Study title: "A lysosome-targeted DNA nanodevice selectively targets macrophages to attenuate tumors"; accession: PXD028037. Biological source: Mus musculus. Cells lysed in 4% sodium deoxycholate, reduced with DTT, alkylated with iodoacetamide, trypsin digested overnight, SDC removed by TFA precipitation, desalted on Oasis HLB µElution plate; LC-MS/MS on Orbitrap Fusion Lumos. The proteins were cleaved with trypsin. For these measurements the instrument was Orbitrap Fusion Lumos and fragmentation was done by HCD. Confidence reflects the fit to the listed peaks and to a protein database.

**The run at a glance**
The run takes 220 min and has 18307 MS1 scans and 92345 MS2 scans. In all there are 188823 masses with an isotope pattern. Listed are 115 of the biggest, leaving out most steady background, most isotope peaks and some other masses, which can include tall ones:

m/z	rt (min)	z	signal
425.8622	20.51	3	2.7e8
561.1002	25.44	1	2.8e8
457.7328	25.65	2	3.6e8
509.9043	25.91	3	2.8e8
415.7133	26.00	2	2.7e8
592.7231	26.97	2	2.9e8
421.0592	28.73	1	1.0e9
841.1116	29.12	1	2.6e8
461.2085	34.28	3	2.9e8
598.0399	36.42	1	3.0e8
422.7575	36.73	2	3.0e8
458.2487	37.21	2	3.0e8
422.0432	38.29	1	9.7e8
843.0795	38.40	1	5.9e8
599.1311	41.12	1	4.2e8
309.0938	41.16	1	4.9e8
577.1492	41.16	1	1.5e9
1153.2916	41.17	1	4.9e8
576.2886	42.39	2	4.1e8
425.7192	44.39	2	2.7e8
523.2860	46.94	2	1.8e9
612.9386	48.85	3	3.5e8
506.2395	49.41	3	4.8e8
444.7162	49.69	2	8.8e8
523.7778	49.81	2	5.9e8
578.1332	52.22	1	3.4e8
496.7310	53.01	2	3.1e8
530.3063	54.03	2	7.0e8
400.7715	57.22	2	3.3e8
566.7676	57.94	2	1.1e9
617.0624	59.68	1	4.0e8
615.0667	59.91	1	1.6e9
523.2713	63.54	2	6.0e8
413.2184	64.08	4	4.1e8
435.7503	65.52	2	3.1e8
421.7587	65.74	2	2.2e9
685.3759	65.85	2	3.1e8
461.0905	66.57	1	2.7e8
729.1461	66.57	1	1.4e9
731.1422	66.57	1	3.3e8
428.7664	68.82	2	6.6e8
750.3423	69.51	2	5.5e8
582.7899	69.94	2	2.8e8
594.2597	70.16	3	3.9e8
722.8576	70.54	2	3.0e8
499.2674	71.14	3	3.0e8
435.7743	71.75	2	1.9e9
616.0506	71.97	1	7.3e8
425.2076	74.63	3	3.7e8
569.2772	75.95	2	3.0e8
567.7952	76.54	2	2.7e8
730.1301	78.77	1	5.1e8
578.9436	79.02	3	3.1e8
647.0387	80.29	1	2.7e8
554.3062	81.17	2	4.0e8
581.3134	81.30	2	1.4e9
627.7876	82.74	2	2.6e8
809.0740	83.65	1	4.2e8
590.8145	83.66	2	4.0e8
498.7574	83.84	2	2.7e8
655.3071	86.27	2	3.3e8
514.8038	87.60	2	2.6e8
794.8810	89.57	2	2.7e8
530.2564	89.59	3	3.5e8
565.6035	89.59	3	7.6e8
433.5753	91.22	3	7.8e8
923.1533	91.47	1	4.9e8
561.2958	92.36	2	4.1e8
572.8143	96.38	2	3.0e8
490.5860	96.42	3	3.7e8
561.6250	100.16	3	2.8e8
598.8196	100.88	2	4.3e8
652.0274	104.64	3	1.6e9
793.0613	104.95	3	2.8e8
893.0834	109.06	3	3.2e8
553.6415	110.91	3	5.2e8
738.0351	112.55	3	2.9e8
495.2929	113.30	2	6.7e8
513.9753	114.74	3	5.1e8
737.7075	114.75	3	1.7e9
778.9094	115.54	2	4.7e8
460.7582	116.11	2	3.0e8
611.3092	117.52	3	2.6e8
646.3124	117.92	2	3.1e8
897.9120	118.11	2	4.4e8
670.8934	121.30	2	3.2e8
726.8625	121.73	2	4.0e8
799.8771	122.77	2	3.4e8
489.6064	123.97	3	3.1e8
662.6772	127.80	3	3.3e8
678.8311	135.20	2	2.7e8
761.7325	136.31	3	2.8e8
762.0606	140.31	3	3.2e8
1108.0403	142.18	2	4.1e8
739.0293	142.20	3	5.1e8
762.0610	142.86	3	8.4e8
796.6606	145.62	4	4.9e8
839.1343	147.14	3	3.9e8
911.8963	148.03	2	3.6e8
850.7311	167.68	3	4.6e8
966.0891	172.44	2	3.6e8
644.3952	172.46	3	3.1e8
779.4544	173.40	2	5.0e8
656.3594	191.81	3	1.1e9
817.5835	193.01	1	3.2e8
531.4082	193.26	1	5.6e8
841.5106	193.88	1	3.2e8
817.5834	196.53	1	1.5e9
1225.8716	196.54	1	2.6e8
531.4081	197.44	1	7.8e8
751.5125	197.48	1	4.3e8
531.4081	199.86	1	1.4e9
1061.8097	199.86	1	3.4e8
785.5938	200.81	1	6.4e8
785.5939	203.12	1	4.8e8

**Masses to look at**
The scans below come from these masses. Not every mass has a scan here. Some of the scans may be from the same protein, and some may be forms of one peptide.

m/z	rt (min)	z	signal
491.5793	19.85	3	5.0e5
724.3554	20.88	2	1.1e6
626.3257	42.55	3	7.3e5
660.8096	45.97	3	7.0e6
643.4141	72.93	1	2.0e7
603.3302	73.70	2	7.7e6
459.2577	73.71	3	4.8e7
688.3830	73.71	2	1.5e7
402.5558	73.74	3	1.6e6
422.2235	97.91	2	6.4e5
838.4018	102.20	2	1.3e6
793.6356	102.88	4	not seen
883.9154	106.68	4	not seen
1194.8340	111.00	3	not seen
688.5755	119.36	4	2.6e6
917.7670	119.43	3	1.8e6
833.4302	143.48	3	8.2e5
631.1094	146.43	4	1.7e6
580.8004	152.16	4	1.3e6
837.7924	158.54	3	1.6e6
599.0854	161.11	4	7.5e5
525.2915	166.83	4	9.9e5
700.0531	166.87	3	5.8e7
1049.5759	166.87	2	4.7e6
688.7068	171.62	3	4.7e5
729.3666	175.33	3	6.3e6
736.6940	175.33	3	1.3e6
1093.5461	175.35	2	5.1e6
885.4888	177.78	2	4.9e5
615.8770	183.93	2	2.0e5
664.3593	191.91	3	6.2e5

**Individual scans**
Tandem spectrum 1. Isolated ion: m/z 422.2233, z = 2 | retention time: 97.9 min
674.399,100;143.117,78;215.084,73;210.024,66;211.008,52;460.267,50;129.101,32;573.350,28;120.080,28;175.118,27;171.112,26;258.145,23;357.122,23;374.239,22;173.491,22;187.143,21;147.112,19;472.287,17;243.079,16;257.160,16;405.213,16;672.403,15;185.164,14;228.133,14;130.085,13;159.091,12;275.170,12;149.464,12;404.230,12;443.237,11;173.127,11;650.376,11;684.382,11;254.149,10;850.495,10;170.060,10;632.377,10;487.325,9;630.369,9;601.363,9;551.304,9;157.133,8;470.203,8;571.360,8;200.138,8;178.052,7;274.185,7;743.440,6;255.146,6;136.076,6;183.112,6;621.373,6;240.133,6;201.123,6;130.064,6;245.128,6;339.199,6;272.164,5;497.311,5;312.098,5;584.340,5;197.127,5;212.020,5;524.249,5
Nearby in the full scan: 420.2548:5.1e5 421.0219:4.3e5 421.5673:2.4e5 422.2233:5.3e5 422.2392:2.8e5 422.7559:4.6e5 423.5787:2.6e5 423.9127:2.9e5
Best match: C[Pyro-carbamidomethyl]VNLVQK, probability 75%
Explained peaks: {"147.112": "y(1)", "275.170": "y(2)", "374.239": "y(3)", "487.325": "y(4)", "601.363": "y(5)", "243.079": "b(2)", "357.122": "b(3)", "470.203": "b(4)", "129.101": "y(1)-H2O", "130.085": "y(1)-NH3", "257.160": "y(2)-H2O", "258.145": "y(2)-NH3", "584.340": "y(5)-NH3", "215.084": "a(2)"}

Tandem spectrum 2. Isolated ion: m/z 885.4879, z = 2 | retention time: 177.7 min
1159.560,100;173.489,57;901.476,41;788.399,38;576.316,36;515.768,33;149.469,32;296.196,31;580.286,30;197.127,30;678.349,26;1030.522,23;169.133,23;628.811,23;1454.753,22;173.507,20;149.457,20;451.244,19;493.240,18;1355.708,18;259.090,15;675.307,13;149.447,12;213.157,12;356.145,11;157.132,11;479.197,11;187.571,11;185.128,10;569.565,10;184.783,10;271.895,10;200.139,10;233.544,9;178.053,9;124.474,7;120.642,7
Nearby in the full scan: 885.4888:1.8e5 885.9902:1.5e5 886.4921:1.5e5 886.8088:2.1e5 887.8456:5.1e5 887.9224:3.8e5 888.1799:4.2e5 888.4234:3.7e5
Best match: HPDEPVLLEEPVVLAL, probability 99%
Explained peaks: {"479.197": "b(4)", "675.307": "b(6)", "788.399": "b(7)", "901.476": "b(8)", "451.244": "b(8)^2+", "1030.522": "b(9)", "515.768": "b(9)^2+", "1159.560": "b(10)", "580.286": "b(10)^2+", "628.811": "b(11)^2+", "1355.708": "b(12)", "678.349": "b(12)^2+", "1454.753": "b(13)", "185.128": "y(2)-H2O", "169.133": "internal-PV-CO", "197.127": "internal-PV", "296.196": "internal-PVV", "356.145": "internal-EEP"}

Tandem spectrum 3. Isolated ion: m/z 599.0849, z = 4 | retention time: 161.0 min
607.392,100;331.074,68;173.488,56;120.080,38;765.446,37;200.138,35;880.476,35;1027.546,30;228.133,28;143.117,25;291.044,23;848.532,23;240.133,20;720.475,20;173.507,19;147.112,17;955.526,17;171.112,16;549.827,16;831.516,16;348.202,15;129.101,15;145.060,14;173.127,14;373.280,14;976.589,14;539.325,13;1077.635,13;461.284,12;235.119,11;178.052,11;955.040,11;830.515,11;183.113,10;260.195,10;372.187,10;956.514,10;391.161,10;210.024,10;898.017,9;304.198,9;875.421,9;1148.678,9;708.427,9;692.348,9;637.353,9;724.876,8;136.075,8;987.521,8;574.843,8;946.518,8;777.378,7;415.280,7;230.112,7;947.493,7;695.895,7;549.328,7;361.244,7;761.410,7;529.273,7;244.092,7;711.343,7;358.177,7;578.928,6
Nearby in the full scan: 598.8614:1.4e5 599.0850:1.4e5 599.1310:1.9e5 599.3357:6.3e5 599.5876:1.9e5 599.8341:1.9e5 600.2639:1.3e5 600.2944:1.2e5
Best match: GSLNINEFKELATQQLPHLLK, probability 99%
Explained peaks: {"147.112": "y(1)", "260.195": "y(2)", "373.280": "y(3)", "607.392": "y(5)", "304.198": "y(5)^2+", "720.475": "y(6)", "848.532": "y(7)", "976.589": "y(8)", "1077.635": "y(9)", "539.325": "y(9)^2+", "1148.678": "y(10)", "574.843": "y(10)^2+", "695.895": "y(12)^2+", "898.017": "y(15)^2+", "955.040": "y(16)^2+", "145.060": "b(2)", "372.187": "b(4)", "875.421": "b(8)", "129.101": "y(1)-H2O", "831.516": "y(7)-NH3", "946.518": "y(16)-NH3^2+", "240.133": "b(3)-H2O", "348.202": "internal-LPH", "391.161": "internal-NEF", "461.284": "internal-LPHL", "120.080": "immonium F"}

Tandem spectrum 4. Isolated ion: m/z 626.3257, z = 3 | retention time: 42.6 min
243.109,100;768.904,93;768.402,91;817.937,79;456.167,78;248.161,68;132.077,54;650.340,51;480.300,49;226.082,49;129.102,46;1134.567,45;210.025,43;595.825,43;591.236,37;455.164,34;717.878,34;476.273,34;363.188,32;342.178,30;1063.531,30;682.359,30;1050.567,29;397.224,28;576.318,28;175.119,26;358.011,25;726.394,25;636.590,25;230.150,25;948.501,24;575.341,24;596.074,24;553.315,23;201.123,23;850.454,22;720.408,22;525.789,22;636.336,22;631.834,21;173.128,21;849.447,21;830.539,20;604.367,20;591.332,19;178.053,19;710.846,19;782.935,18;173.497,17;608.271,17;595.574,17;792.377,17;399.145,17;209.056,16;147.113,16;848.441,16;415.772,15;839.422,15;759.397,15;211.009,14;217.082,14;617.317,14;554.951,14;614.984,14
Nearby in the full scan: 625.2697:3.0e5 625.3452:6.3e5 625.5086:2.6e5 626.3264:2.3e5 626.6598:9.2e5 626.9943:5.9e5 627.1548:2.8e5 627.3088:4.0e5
Best match: NQVTATKADGSTQVIDTK, probability 99%
Explained peaks: {"147.113": "y(1)", "248.161": "y(2)", "363.188": "y(3)", "476.273": "y(4)", "575.341": "y(5)", "948.501": "y(9)", "1063.531": "y(10)", "1134.567": "y(11)", "631.834": "y(12)^2+", "682.359": "y(13)^2+", "717.878": "y(14)^2+", "768.402": "y(15)^2+", "817.937": "y(16)^2+", "243.109": "b(2)", "342.178": "b(3)", "129.102": "y(1)-H2O", "230.150": "y(2)-H2O", "759.397": "y(15)-H2O^2+", "226.082": "b(2)-NH3", "768.904": "y(15)^2+ isotope"}

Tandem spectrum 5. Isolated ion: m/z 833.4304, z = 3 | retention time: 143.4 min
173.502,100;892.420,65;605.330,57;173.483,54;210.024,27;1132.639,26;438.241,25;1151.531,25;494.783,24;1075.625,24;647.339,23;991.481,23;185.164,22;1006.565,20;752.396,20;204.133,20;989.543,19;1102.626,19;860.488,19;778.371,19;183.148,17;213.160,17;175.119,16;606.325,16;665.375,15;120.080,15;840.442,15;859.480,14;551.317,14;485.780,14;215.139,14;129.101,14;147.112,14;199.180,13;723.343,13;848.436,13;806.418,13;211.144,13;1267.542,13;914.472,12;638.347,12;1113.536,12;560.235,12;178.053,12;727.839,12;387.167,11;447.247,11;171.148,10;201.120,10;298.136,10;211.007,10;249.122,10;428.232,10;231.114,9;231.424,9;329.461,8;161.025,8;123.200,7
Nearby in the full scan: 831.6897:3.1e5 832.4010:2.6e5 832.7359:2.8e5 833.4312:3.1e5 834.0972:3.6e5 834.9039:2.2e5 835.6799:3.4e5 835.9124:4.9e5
Best match: QTAALLHGTIILDC[Carbamidomethyl]VNMDTNIGK, probability 90%
Explained peaks: {"147.112": "y(1)", "204.133": "y(2)", "647.339": "y(6)", "778.371": "y(7)", "892.420": "y(8)", "991.481": "y(9)", "1151.531": "y(10)", "447.247": "b(9)^2+", "1006.565": "b(10)", "129.101": "y(1)-H2O", "438.241": "b(9)-H2O^2+", "989.543": "b(10)-NH3", "494.783": "b(10)-H2O^2+", "1102.626": "b(11)-NH3", "551.317": "b(11)-H2O^2+", "665.375": "b(13)-H2O^2+"}

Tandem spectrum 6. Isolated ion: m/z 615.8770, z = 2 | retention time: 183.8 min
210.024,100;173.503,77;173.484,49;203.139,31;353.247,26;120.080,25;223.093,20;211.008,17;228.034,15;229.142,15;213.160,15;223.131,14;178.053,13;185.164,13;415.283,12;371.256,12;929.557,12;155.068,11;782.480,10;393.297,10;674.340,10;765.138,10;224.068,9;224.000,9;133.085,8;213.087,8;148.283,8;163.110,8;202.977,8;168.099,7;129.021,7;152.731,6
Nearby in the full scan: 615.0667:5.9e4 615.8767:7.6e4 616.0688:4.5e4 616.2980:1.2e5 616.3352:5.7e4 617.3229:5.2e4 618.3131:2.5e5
Best match: VLLTNLQFVLA, probability 90%
Explained peaks: {"203.139": "y(2)", "213.160": "b(2)", "782.480": "b(7)", "929.557": "b(8)", "185.164": "a(2)", "120.080": "immonium F"}

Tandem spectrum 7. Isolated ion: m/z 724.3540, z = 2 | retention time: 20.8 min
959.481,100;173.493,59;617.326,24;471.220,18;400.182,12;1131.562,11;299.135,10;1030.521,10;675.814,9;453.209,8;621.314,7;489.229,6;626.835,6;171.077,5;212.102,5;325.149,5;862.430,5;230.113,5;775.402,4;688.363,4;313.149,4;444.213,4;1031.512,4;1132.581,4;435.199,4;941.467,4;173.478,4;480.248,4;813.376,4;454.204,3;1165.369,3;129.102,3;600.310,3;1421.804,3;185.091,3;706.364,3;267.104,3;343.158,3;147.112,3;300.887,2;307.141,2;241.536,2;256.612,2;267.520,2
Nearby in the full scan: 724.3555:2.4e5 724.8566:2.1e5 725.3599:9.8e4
Best match: STQTAPSSAPSTGQK, probability 99%
Explained peaks: {"147.112": "y(1)", "617.326": "y(6)", "688.363": "y(7)", "775.402": "y(8)", "862.430": "y(9)", "959.481": "y(10)", "480.248": "y(10)^2+", "1030.521": "y(11)", "1131.562": "y(12)", "489.229": "b(5)", "129.102": "y(1)-H2O", "600.310": "y(6)-NH3", "941.467": "y(10)-H2O", "621.314": "y(13)-H2O^2+", "171.077": "b(2)-H2O", "299.135": "b(3)-H2O", "400.182": "b(4)-H2O", "471.220": "b(5)-H2O", "813.376": "b(9)-H2O", "185.091": "internal-PS", "212.102": "internal-TQ-H2O", "230.113": "internal-TQ"}

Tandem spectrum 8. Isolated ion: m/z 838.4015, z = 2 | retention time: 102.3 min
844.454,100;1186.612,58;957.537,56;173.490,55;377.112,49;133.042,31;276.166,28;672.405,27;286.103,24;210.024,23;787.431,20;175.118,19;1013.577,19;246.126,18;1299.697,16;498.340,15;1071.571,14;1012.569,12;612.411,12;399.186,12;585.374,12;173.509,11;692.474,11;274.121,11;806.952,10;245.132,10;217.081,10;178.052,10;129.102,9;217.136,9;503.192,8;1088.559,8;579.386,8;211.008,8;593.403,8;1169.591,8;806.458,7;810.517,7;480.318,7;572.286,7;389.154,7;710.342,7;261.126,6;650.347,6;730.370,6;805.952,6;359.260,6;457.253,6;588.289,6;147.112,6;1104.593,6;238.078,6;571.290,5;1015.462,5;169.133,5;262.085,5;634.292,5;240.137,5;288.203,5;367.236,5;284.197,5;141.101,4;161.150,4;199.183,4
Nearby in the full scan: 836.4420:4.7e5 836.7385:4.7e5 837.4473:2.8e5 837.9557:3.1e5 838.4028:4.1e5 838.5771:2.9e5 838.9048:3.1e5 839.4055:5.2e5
Best match: SEC[Carbamidomethyl]LN[Deamidated]NIGDSSPLIR, probability 95%
Explained peaks: {"175.118": "y(1)", "288.203": "y(2)", "498.340": "y(4)", "585.374": "y(5)", "672.405": "y(6)", "787.431": "y(7)", "844.454": "y(8)", "957.537": "y(9)", "1071.571": "y(10)", "1186.612": "y(11)", "1299.697": "y(12)", "650.347": "y(12)^2+", "730.370": "y(13)^2+", "217.081": "b(2)", "377.112": "b(3)", "1169.591": "y(11)-NH3", "246.126": "internal-C[Carbamidomethyl]L-CO", "274.121": "internal-C[Carbamidomethyl]L", "503.192": "internal-C[Carbamidomethyl]LN[Deamidated]N", "133.042": "immonium C(cam)"}

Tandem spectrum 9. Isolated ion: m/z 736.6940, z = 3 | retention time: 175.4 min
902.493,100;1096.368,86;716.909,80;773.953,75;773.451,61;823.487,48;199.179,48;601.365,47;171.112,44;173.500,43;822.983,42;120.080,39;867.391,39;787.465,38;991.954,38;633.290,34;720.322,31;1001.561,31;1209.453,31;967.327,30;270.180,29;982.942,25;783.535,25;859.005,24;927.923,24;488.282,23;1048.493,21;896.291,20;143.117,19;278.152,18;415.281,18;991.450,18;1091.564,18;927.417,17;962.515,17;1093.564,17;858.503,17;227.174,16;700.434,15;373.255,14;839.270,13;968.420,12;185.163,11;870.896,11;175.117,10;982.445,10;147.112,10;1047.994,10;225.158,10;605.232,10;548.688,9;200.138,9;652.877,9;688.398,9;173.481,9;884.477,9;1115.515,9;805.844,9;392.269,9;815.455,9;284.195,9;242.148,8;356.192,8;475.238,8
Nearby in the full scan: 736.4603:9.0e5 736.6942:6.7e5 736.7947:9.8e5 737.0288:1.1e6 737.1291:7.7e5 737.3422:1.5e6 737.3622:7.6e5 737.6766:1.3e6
Best match: ILQNIQVFDFTFSPEEMK plus a sodium ion in place of a proton (+21.982 Da), site not determined, probability 90%
Explained peaks: {"147.112": "y(1)", "278.152": "y(2)", "633.290": "y(5)", "720.322": "y(6)", "867.391": "y(7)", "1115.515": "y(9)", "927.417": "y(15)^2+", "991.450": "y(16)^2+", "1047.994": "y(17)^2+", "227.174": "b(2)", "1093.564": "b(9)", "982.445": "y(16)-H2O^2+", "982.942": "y(16)-NH3^2+", "199.179": "a(2)", "356.192": "internal-LQN", "120.080": "immonium F", "927.923": "y(15)^2+ isotope", "991.954": "y(16)^2+ isotope", "1048.493": "y(17)^2+ isotope"}

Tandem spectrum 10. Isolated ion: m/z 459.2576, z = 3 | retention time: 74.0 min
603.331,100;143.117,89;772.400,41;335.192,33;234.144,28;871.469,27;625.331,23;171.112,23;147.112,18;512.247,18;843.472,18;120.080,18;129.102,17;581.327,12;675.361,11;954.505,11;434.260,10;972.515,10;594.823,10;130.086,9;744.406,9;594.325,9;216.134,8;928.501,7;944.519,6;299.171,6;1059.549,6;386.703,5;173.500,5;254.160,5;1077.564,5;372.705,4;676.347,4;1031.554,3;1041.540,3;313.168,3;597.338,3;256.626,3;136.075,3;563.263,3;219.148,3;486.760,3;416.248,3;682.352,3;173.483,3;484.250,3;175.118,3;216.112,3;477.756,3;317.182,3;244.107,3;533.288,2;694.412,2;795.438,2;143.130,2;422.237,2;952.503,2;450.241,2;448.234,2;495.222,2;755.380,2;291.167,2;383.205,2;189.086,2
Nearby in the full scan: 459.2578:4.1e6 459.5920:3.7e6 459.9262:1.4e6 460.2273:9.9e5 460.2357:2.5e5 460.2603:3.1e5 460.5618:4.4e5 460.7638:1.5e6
Best match: AVPREELFVTSK, probability 99%
Explained peaks: {"147.112": "y(1)", "234.144": "y(2)", "335.192": "y(3)", "434.260": "y(4)", "581.327": "y(5)", "291.167": "y(5)^2+", "694.412": "y(6)", "952.503": "y(8)", "603.331": "y(10)^2+", "171.112": "b(2)", "682.352": "b(6)", "795.438": "b(7)", "129.102": "y(1)-H2O", "130.086": "y(1)-NH3", "216.134": "y(2)-H2O", "317.182": "y(3)-H2O", "416.248": "y(4)-H2O", "594.325": "y(10)-H2O^2+", "594.823": "y(10)-NH3^2+", "143.117": "a(2)", "189.086": "internal-TS", "254.160": "internal-PR", "383.205": "internal-PRE", "512.247": "internal-PREE", "625.331": "internal-PREEL", "772.400": "internal-PREELF", "120.080": "immonium F"}

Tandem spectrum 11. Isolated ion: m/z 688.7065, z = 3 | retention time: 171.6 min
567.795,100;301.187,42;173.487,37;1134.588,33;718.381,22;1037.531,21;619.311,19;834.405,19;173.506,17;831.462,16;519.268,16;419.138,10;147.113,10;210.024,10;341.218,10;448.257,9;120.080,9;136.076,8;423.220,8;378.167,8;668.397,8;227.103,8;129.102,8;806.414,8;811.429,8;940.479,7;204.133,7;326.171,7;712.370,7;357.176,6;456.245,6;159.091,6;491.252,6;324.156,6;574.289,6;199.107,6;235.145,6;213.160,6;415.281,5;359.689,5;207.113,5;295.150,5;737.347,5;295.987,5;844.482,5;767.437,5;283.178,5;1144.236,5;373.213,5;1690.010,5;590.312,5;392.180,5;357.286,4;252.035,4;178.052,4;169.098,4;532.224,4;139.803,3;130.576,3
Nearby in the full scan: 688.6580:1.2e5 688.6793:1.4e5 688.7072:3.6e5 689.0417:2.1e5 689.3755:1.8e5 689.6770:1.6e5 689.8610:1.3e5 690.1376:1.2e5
Best match: VYDLQVLVPPEVTYFPGK, probability 99%
Explained peaks: {"147.113": "y(1)", "204.133": "y(2)", "301.187": "y(3)", "448.257": "y(4)", "712.370": "y(6)", "811.429": "y(7)", "940.479": "y(8)", "1037.531": "y(9)", "519.268": "y(9)^2+", "1134.588": "y(10)", "567.795": "y(10)^2+", "378.167": "b(3)", "491.252": "b(4)", "619.311": "b(5)", "718.381": "b(6)", "831.462": "b(7)", "129.102": "y(1)-H2O", "283.178": "y(3)-H2O", "235.145": "a(2)", "199.107": "internal-PE-CO", "213.160": "internal-VL", "227.103": "internal-PE", "324.156": "internal-PPE", "326.171": "internal-PEV", "341.218": "internal-LQV", "357.176": "internal-DLQ", "392.180": "internal-YDL", "456.245": "internal-DLQV", "737.347": "internal-PEVTYF", "120.080": "immonium F", "136.076": "immonium Y"}

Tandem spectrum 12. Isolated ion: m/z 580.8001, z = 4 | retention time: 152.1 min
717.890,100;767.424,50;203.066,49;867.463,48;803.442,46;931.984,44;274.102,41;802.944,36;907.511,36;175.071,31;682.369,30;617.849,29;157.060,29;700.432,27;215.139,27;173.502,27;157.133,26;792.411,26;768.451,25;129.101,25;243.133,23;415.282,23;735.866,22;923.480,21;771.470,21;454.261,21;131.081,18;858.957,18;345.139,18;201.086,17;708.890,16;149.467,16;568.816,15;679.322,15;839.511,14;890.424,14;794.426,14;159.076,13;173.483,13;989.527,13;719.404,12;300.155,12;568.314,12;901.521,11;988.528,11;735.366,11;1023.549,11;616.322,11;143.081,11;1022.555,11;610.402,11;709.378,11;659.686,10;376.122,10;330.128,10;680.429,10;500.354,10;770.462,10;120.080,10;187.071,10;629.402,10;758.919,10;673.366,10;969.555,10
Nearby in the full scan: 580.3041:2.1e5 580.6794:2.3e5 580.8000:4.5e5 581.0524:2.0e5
Best match: SDAALEEAVAEVLDHRPIEQK, probability 99%
Explained peaks: {"907.511": "y(7)", "454.261": "y(7)^2+", "568.314": "y(9)^2+", "617.849": "y(10)^2+", "682.369": "y(11)^2+", "717.890": "y(12)^2+", "767.424": "y(13)^2+", "802.944": "y(14)^2+", "867.463": "y(15)^2+", "931.984": "y(16)^2+", "988.528": "y(17)^2+", "203.066": "b(2)", "274.102": "b(3)", "345.139": "b(4)", "129.101": "y(1)-H2O", "673.366": "y(11)-H2O^2+", "708.890": "y(12)-H2O^2+", "709.378": "y(12)-NH3^2+", "758.919": "y(13)-NH3^2+", "794.426": "y(14)-NH3^2+", "858.957": "y(15)-NH3^2+", "923.480": "y(16)-NH3^2+", "175.071": "a(2)", "143.081": "internal-AA", "159.076": "internal-DA-CO", "187.071": "internal-DA", "201.086": "internal-EA", "215.139": "internal-LE-CO", "243.133": "internal-LE", "300.155": "internal-EAV", "330.128": "internal-EEA", "568.816": "y(9)^2+ isotope", "803.442": "y(14)^2+ isotope"}

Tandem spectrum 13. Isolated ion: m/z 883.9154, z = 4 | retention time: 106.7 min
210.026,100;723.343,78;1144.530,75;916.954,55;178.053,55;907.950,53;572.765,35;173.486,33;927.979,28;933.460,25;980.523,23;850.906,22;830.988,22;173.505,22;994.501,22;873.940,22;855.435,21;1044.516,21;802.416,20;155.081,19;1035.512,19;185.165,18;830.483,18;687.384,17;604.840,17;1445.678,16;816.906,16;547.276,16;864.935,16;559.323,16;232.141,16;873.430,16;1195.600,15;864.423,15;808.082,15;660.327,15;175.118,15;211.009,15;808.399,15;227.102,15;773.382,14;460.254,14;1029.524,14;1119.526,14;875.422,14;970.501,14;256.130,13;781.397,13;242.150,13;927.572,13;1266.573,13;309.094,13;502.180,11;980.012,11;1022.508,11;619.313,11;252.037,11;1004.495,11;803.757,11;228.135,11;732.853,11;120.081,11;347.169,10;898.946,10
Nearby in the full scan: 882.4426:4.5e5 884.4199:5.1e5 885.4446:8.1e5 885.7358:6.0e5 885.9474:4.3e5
Best match: RPASGADSLHTPEPESLSPGTPGFPEQEEDELR, probability 90%
Explained peaks: {"175.118": "y(1)", "1144.530": "y(9)", "572.765": "y(9)^2+", "1445.678": "y(12)", "723.343": "y(12)^2+", "850.906": "y(15)^2+", "855.435": "b(9)", "547.276": "b(11)^2+", "660.327": "b(13)^2+", "773.382": "b(15)^2+", "816.906": "b(16)^2+", "873.430": "b(17)^2+", "916.954": "b(18)^2+", "1044.516": "b(21)^2+", "864.423": "b(17)-H2O^2+", "864.935": "b(17)-NH3^2+", "907.950": "b(18)-H2O^2+", "1035.512": "b(21)-H2O^2+", "256.130": "internal-PAS", "502.180": "internal-QEED", "120.081": "immonium F"}

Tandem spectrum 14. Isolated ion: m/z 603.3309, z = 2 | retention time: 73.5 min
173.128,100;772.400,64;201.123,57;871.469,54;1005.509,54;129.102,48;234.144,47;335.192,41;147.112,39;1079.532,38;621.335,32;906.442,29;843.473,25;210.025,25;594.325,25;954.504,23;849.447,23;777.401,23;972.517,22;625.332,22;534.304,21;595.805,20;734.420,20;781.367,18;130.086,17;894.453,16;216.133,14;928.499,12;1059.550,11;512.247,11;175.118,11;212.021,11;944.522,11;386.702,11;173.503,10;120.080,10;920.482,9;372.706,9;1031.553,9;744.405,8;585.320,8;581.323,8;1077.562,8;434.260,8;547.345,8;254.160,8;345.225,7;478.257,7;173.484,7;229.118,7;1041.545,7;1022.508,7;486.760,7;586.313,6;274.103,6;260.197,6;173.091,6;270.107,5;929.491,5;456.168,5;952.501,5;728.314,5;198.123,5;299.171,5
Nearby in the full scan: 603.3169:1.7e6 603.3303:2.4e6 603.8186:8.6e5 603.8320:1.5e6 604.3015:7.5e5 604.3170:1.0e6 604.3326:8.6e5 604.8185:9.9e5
Relative to scan 10, this peptide measures about 170.10 Da lighter. The two peak together, so the shorter may have broken off the longer in the ion source. Recurring here: that scan's y(1), y(2), y(3), y(4), y(5) and y(8). Shifted by that mass: that scan's b(6) to 512.247 (b(4) here), b(7) to 625.332 (b(5) here).
Best match: PREELFVTSK, probability 99%
Explained peaks: {"147.112": "y(1)", "234.144": "y(2)", "335.192": "y(3)", "434.260": "y(4)", "581.323": "y(5)", "952.501": "y(8)", "254.160": "b(2)", "512.247": "b(4)", "625.332": "b(5)", "772.400": "b(6)", "386.702": "b(6)^2+", "871.469": "b(7)", "972.517": "b(8)", "486.760": "b(8)^2+", "1059.550": "b(9)", "129.102": "y(1)-H2O", "130.086": "y(1)-NH3", "216.133": "y(2)-H2O", "954.504": "b(8)-H2O", "478.257": "b(8)-NH3^2+", "1041.545": "b(9)-H2O", "744.405": "a(6)", "843.473": "a(7)", "944.522": "a(8)", "1031.553": "a(9)", "594.325": "precursor-H2O^2+", "120.080": "immonium F"}

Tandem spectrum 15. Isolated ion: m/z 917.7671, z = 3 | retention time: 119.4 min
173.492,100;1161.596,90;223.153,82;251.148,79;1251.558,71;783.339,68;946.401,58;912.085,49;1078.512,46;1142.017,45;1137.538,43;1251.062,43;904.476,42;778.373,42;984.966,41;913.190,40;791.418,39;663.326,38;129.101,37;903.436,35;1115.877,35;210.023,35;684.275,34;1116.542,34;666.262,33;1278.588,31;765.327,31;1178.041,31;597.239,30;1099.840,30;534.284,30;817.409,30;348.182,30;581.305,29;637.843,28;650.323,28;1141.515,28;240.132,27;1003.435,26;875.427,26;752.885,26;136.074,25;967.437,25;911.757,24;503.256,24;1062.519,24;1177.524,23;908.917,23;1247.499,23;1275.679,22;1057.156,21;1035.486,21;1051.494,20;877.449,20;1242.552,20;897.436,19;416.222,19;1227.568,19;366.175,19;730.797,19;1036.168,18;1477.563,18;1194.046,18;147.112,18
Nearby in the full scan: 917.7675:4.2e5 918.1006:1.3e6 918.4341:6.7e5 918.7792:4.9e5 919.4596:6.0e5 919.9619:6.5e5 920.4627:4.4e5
Best match: HIDC[Carbamidomethyl]ASVYGN[Deamidated]ETEIGEALKESVGSGK, probability 95%
Explained peaks: {"147.112": "y(1)", "348.182": "y(4)", "534.284": "y(6)", "663.326": "y(7)", "791.418": "y(8)", "1161.596": "y(12)", "581.305": "y(12)^2+", "637.843": "y(13)^2+", "752.885": "y(15)^2+", "817.409": "y(16)^2+", "903.436": "y(18)^2+", "984.966": "y(19)^2+", "1251.062": "y(24)^2+", "251.148": "b(2)", "366.175": "b(3)", "597.239": "b(5)", "684.275": "b(6)", "783.339": "b(7)", "946.401": "b(8)", "1247.499": "b(11)", "1477.563": "b(13)", "129.101": "y(1)-H2O", "1242.552": "y(24)-NH3^2+", "666.262": "b(6)-H2O", "765.327": "b(7)-H2O", "223.153": "a(2)", "911.757": "precursor-H2O^3+", "912.085": "precursor-NH3^3+", "136.074": "immonium Y", "1251.558": "y(24)^2+ isotope"}

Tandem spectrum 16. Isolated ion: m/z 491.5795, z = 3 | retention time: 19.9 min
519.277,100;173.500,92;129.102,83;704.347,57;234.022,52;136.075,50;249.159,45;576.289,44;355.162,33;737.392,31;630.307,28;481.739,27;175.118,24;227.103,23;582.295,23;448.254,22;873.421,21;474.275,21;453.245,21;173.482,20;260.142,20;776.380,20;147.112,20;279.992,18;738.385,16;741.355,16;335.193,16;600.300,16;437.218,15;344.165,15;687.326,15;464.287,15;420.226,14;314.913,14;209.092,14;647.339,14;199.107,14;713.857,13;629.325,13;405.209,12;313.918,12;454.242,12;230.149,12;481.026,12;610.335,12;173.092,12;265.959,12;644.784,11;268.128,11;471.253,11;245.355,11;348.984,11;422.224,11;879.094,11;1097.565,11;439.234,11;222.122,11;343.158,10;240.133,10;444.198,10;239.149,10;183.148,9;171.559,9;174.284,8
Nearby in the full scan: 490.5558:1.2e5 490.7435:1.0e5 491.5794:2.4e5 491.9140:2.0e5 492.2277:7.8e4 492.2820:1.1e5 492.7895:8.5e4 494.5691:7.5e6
Best match: EKNVEPEQPSTSK, probability 99%
Explained peaks: {"147.112": "y(1)", "335.193": "y(3)", "422.224": "y(4)", "519.277": "y(5)", "260.142": "y(5)^2+", "647.339": "y(6)", "776.380": "y(7)", "873.421": "y(8)", "437.218": "y(8)^2+", "471.253": "b(4)", "600.300": "b(5)", "129.102": "y(1)-H2O", "629.325": "y(6)-H2O", "630.307": "y(6)-NH3", "240.133": "b(2)-H2O", "355.162": "b(3)-NH3", "453.245": "b(4)-H2O", "582.295": "b(5)-H2O", "230.149": "a(2)", "343.158": "internal-NVE"}

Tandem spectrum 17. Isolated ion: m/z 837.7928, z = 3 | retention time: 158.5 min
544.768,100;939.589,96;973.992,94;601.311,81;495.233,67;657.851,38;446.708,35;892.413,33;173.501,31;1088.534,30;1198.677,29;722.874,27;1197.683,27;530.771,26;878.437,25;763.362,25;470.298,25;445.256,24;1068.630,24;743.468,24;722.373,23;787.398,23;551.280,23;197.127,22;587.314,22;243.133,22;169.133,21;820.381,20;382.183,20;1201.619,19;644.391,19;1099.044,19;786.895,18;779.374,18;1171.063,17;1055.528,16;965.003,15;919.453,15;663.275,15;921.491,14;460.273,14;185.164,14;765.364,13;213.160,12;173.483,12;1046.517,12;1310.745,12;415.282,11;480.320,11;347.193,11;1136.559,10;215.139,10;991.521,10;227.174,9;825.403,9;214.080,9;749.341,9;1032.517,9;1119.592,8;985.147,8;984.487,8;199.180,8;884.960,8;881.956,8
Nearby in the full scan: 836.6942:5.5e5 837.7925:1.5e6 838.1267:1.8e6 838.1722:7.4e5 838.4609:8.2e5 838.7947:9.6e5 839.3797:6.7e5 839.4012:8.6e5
Best match: AWRHPDEPVLLEEPVVLALAEK, probability 99%
Explained peaks: {"347.193": "y(3)", "460.273": "y(4)", "644.391": "y(6)", "743.468": "y(7)", "939.589": "y(9)", "470.298": "y(9)^2+", "1068.630": "y(10)", "1197.683": "y(11)", "1310.745": "y(12)", "551.280": "b(4)", "763.362": "b(6)", "382.183": "b(6)^2+", "892.413": "b(7)", "446.708": "b(7)^2+", "495.233": "b(8)^2+", "1088.534": "b(9)", "544.768": "b(9)^2+", "1201.619": "b(10)", "601.311": "b(10)^2+", "657.851": "b(11)^2+", "722.373": "b(12)^2+", "786.895": "b(13)^2+", "884.960": "b(15)^2+", "169.133": "internal-PV-CO", "185.164": "internal-VL-CO", "197.127": "internal-PV", "199.180": "internal-LL-CO", "213.160": "internal-VL", "215.139": "internal-LE-CO", "227.174": "internal-LL", "243.133": "internal-LE", "480.320": "internal-PVVLA", "722.874": "b(12)^2+ isotope", "787.398": "b(13)^2+ isotope", "1198.677": "y(11) isotope"}

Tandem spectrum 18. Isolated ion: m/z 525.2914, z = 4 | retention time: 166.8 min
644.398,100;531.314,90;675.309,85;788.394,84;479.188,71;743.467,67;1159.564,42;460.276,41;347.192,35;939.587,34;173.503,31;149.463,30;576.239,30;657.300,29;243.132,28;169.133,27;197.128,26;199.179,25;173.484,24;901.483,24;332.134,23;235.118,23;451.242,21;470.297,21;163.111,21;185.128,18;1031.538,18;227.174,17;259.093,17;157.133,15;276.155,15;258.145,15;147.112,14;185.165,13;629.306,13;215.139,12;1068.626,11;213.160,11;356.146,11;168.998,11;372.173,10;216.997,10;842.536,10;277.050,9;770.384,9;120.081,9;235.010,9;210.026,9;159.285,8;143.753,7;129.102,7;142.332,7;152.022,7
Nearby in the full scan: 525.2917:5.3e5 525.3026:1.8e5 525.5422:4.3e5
Relative to scan 2, this peptide measures about 328.18 Da heavier. Recurring here: scan 2's b(4), b(6), b(7), b(8), b(8)^2+ and b(10).
Best match: HPDEPVLLEEPVVLALAEK, probability 99%
Explained peaks: {"147.112": "y(1)", "276.155": "y(2)", "347.192": "y(3)", "460.276": "y(4)", "531.314": "y(5)", "644.398": "y(6)", "743.467": "y(7)", "842.536": "y(8)", "939.587": "y(9)", "470.297": "y(9)^2+", "1068.626": "y(10)", "235.118": "b(2)", "479.188": "b(4)", "576.239": "b(5)", "675.309": "b(6)", "788.394": "b(7)", "901.483": "b(8)", "451.242": "b(8)^2+", "1159.564": "b(10)", "129.102": "y(1)-H2O", "258.145": "y(2)-H2O", "332.134": "b(3)-H2O", "657.300": "b(6)-H2O", "770.384": "b(7)-H2O", "157.133": "internal-LA-CO", "169.133": "internal-PV-CO", "185.128": "internal-LA", "185.165": "internal-VL-CO", "197.128": "internal-PV", "199.179": "internal-LL-CO", "213.160": "internal-VL", "215.139": "internal-LE-CO", "227.174": "internal-LL", "243.132": "internal-LE", "259.093": "internal-EE", "356.146": "internal-EEP"}

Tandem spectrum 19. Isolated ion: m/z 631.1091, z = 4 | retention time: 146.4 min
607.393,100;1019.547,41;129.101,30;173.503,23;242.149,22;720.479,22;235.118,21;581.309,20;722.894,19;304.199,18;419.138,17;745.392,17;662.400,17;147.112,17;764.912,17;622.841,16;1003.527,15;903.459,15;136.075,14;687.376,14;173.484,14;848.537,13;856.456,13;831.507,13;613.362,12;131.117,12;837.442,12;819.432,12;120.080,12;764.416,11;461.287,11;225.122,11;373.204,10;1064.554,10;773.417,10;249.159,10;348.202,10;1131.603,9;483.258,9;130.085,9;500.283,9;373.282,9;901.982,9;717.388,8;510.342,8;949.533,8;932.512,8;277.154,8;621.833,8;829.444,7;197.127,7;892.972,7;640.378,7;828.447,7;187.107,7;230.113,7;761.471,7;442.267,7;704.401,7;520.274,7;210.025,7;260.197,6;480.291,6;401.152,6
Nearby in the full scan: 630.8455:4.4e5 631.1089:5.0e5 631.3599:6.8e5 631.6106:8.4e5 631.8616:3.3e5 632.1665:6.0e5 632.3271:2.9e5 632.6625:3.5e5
Compared with scan 3, the neutral mass is about 128.10 Da heavier. Shared peaks include scan 3's y(1), y(2), y(3), y(5), y(5)^2+, y(6) and y(7). Moved by the same mass: that scan's b(4) to 500.283 (b(5) here), b(8) to 1003.527 (b(9) here).
Best match: KGSLNINEFKELATQQLPHLLK, probability 99%
Explained peaks: {"147.112": "y(1)", "260.197": "y(2)", "373.282": "y(3)", "510.342": "y(4)", "607.393": "y(5)", "304.199": "y(5)^2+", "720.479": "y(6)", "848.537": "y(7)", "500.283": "b(5)", "613.362": "b(6)", "856.456": "b(8)", "1003.527": "b(9)", "1131.603": "b(10)", "687.376": "b(12)^2+", "722.894": "b(13)^2+", "773.417": "b(14)^2+", "837.442": "b(15)^2+", "129.101": "y(1)-H2O", "130.085": "y(1)-NH3", "831.507": "y(7)-NH3", "480.291": "y(8)-NH3^2+", "483.258": "b(5)-NH3", "621.833": "b(11)-H2O^2+", "764.416": "b(14)-H2O^2+", "764.912": "b(14)-NH3^2+", "828.447": "b(15)-H2O^2+", "892.972": "b(16)-NH3^2+", "230.113": "internal-TQ", "235.118": "internal-PH", "242.149": "internal-QL", "348.202": "internal-LPH", "442.267": "internal-KELA", "461.287": "internal-LPHL", "120.080": "immonium F"}

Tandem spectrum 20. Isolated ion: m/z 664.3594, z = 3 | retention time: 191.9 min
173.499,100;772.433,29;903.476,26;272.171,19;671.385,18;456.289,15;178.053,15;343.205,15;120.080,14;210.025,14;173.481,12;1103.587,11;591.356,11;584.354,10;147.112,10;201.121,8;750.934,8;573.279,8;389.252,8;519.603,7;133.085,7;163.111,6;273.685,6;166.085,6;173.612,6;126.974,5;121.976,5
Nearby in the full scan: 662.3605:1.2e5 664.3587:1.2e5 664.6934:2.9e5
Best match: FGDAASLLLSLMTSQIAPR, probability 90%
Explained peaks: {"272.171": "y(2)", "343.205": "y(3)", "456.289": "y(4)", "584.354": "y(5)", "671.385": "y(6)", "772.433": "y(7)", "903.476": "y(8)", "1103.587": "y(10)", "120.080": "immonium F"}

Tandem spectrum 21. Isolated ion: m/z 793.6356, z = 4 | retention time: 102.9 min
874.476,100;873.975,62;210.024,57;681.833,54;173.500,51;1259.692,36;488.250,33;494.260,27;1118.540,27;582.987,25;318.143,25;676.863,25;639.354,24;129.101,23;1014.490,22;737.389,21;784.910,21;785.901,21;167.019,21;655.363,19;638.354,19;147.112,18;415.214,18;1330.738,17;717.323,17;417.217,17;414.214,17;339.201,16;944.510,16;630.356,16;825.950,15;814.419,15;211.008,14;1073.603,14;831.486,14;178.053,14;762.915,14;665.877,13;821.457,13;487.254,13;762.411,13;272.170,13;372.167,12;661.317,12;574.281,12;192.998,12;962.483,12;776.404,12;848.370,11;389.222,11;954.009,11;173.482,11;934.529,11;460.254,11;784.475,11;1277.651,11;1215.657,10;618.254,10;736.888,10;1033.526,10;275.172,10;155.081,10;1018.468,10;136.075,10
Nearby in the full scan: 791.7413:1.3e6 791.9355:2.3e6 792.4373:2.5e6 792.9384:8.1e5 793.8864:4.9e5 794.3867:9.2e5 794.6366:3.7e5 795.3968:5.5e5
Best match: MEGKGDVMSTAC[Carbamidomethyl]GTPGYVAPEVLAQKPYSK, probability 90%
Explained peaks: {"147.112": "y(1)", "494.260": "y(4)", "821.457": "y(7)", "934.529": "y(8)", "1259.692": "y(11)", "630.356": "y(11)^2+", "1330.738": "y(12)", "665.877": "y(12)^2+", "873.975": "y(16)^2+", "582.987": "y(16)^3+", "1277.651": "y(24)^2+", "618.254": "b(6)", "717.323": "b(7)", "848.370": "b(8)", "129.101": "y(1)-H2O", "944.510": "y(18)-NH3^2+", "318.143": "internal-PGY", "389.222": "internal-KPY", "488.250": "internal-PGYVA", "638.354": "internal-PEVLAQ", "136.075": "immonium Y", "874.476": "y(16)^2+ isotope"}

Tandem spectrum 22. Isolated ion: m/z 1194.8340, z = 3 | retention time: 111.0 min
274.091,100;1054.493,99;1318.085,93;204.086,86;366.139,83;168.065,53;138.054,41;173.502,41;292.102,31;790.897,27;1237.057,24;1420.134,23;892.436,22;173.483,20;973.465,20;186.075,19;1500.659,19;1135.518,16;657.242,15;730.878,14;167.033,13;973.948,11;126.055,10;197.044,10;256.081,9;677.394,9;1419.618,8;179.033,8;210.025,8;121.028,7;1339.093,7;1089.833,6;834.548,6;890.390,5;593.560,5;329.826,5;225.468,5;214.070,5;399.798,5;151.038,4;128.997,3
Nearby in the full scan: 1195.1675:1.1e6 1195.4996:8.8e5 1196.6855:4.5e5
Best match: unidentified

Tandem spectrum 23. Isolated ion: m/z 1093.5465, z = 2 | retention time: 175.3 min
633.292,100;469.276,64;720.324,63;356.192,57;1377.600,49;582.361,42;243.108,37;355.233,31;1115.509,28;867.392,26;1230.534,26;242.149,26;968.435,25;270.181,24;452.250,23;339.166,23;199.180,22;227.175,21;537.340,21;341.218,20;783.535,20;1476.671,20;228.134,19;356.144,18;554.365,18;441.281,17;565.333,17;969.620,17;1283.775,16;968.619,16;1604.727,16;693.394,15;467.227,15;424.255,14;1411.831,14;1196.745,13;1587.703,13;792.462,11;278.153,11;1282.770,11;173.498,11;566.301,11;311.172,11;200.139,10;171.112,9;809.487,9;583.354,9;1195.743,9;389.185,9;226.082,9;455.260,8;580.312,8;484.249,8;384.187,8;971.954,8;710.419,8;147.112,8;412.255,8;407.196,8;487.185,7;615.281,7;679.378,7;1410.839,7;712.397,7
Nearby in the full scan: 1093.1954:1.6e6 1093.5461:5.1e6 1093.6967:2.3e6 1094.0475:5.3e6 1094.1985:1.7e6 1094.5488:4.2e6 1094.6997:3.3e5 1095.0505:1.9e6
Relative to scan 9, this peptide measures about 21.98 Da lighter. Recurring here: scan 9's b(2), y(1), y(2), y(5), y(6), y(7) and y(9).
Best match: ILQNIQVFDFTFSPEEMK, probability 99%
Explained peaks: {"147.112": "y(1)", "278.153": "y(2)", "407.196": "y(3)", "633.292": "y(5)", "720.324": "y(6)", "867.392": "y(7)", "968.435": "y(8)", "1115.509": "y(9)", "1230.534": "y(10)", "1377.600": "y(11)", "1476.671": "y(12)", "1604.727": "y(13)", "227.175": "b(2)", "355.233": "b(3)", "469.276": "b(4)", "582.361": "b(5)", "710.419": "b(6)", "809.487": "b(7)", "389.185": "y(3)-H2O", "615.281": "y(5)-H2O", "1587.703": "y(13)-NH3", "971.954": "y(16)-NH3^2+", "452.250": "b(4)-NH3", "565.333": "b(5)-NH3", "693.394": "b(6)-NH3", "792.462": "b(7)-NH3", "199.180": "a(2)", "441.281": "a(4)", "554.365": "a(5)", "200.139": "internal-NI-CO", "228.134": "internal-NI", "242.149": "internal-LQ", "243.108": "internal-QN", "341.218": "internal-IQV", "356.144": "internal-PEE", "356.192": "internal-LQN", "455.260": "internal-NIQV", "484.249": "internal-QNIQ", "487.185": "internal-PEEM"}

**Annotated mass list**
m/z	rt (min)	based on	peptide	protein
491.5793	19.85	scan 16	EKNVEPEQPSTSK	Aven
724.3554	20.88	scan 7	STQTAPSSAPSTGQK	Nup214
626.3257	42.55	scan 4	NQVTATKADGSTQVIDTK	Dld
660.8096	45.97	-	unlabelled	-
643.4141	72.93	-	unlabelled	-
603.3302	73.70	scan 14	PREELFVTSK	Akr1a1
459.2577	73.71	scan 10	AVPREELFVTSK	Akr1a1
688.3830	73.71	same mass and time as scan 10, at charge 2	AVPREELFVTSK	Akr1a1
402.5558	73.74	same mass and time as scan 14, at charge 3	PREELFVTSK	Akr1a1
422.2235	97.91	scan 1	C[Pyro-carbamidomethyl]VNLVQK (uncertain)	Tnpo1, if the peptide is right
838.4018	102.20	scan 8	SEC[Carbamidomethyl]LN[Deamidated]NIGDSSPLIR	Tnpo1
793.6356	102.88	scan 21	MEGKGDVMSTAC[Carbamidomethyl]GTPGYVAPEVLAQKPYSK	Camk1d
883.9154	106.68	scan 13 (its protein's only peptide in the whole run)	RPASGADSLHTPEPESLSPGTPGFPEQEEDELR	Slc4a2 (rests on one peptide)
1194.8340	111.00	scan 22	unlabelled	-
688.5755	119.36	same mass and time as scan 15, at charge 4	HIDC[Carbamidomethyl]ASVYGN[Deamidated]ETEIGEALKESVGSGK	Akr1a1
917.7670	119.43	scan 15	HIDC[Carbamidomethyl]ASVYGN[Deamidated]ETEIGEALKESVGSGK	Akr1a1
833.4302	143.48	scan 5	QTAALLHGTIILDC[Carbamidomethyl]VNMDTNIGK	Prune1
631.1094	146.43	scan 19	KGSLNINEFKELATQQLPHLLK	S100a13
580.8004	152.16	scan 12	SDAALEEAVAEVLDHRPIEQK	Prune1
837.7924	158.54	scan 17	AWRHPDEPVLLEEPVVLALAEK	Akr1a1
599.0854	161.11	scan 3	GSLNINEFKELATQQLPHLLK	S100a13
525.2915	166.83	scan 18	HPDEPVLLEEPVVLALAEK	Akr1a1
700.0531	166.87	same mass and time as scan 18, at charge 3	HPDEPVLLEEPVVLALAEK	Akr1a1
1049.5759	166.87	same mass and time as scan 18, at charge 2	HPDEPVLLEEPVVLALAEK	Akr1a1
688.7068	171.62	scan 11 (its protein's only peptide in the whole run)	VYDLQVLVPPEVTYFPGK	Cd200r5 (or a close relative) (rests on one peptide)
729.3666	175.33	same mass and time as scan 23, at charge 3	ILQNIQVFDFTFSPEEMK	Akr1a1
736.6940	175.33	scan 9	ILQNIQVFDFTFSPEEMK with a sodium ion in place of a proton (+21.982 Da); the site is not settled	Akr1a1
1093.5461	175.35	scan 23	ILQNIQVFDFTFSPEEMK	Akr1a1
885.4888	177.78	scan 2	HPDEPVLLEEPVVLAL	Akr1a1
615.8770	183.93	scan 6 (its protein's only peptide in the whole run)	VLLTNLQFVLA	Kbtbd4 (rests on one peptide)
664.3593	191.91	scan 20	FGDAASLLLSLMTSQIAPR	Nup85

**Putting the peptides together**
- Scans 2, 9, 10, 14, 15, 17, 18 and 23: 7 peptides of Aldo-keto reductase family 1 member A1 (Akr1a1, Q9JII6). These scans cover residues 43-80, 219-240 and 270-287 of its 325 residues.
- Scans 3 and 19: 2 peptides of Protein S100-A13 (S100a13, P97352). These scans cover residues 30-51 of its 98 residues.
- Scans 5 and 12: 2 peptides of Exopolyphosphatase PRUNE1 (Prune1, Q8BIW1). These scans cover residues 113-133 and 167-189 of its 454 residues.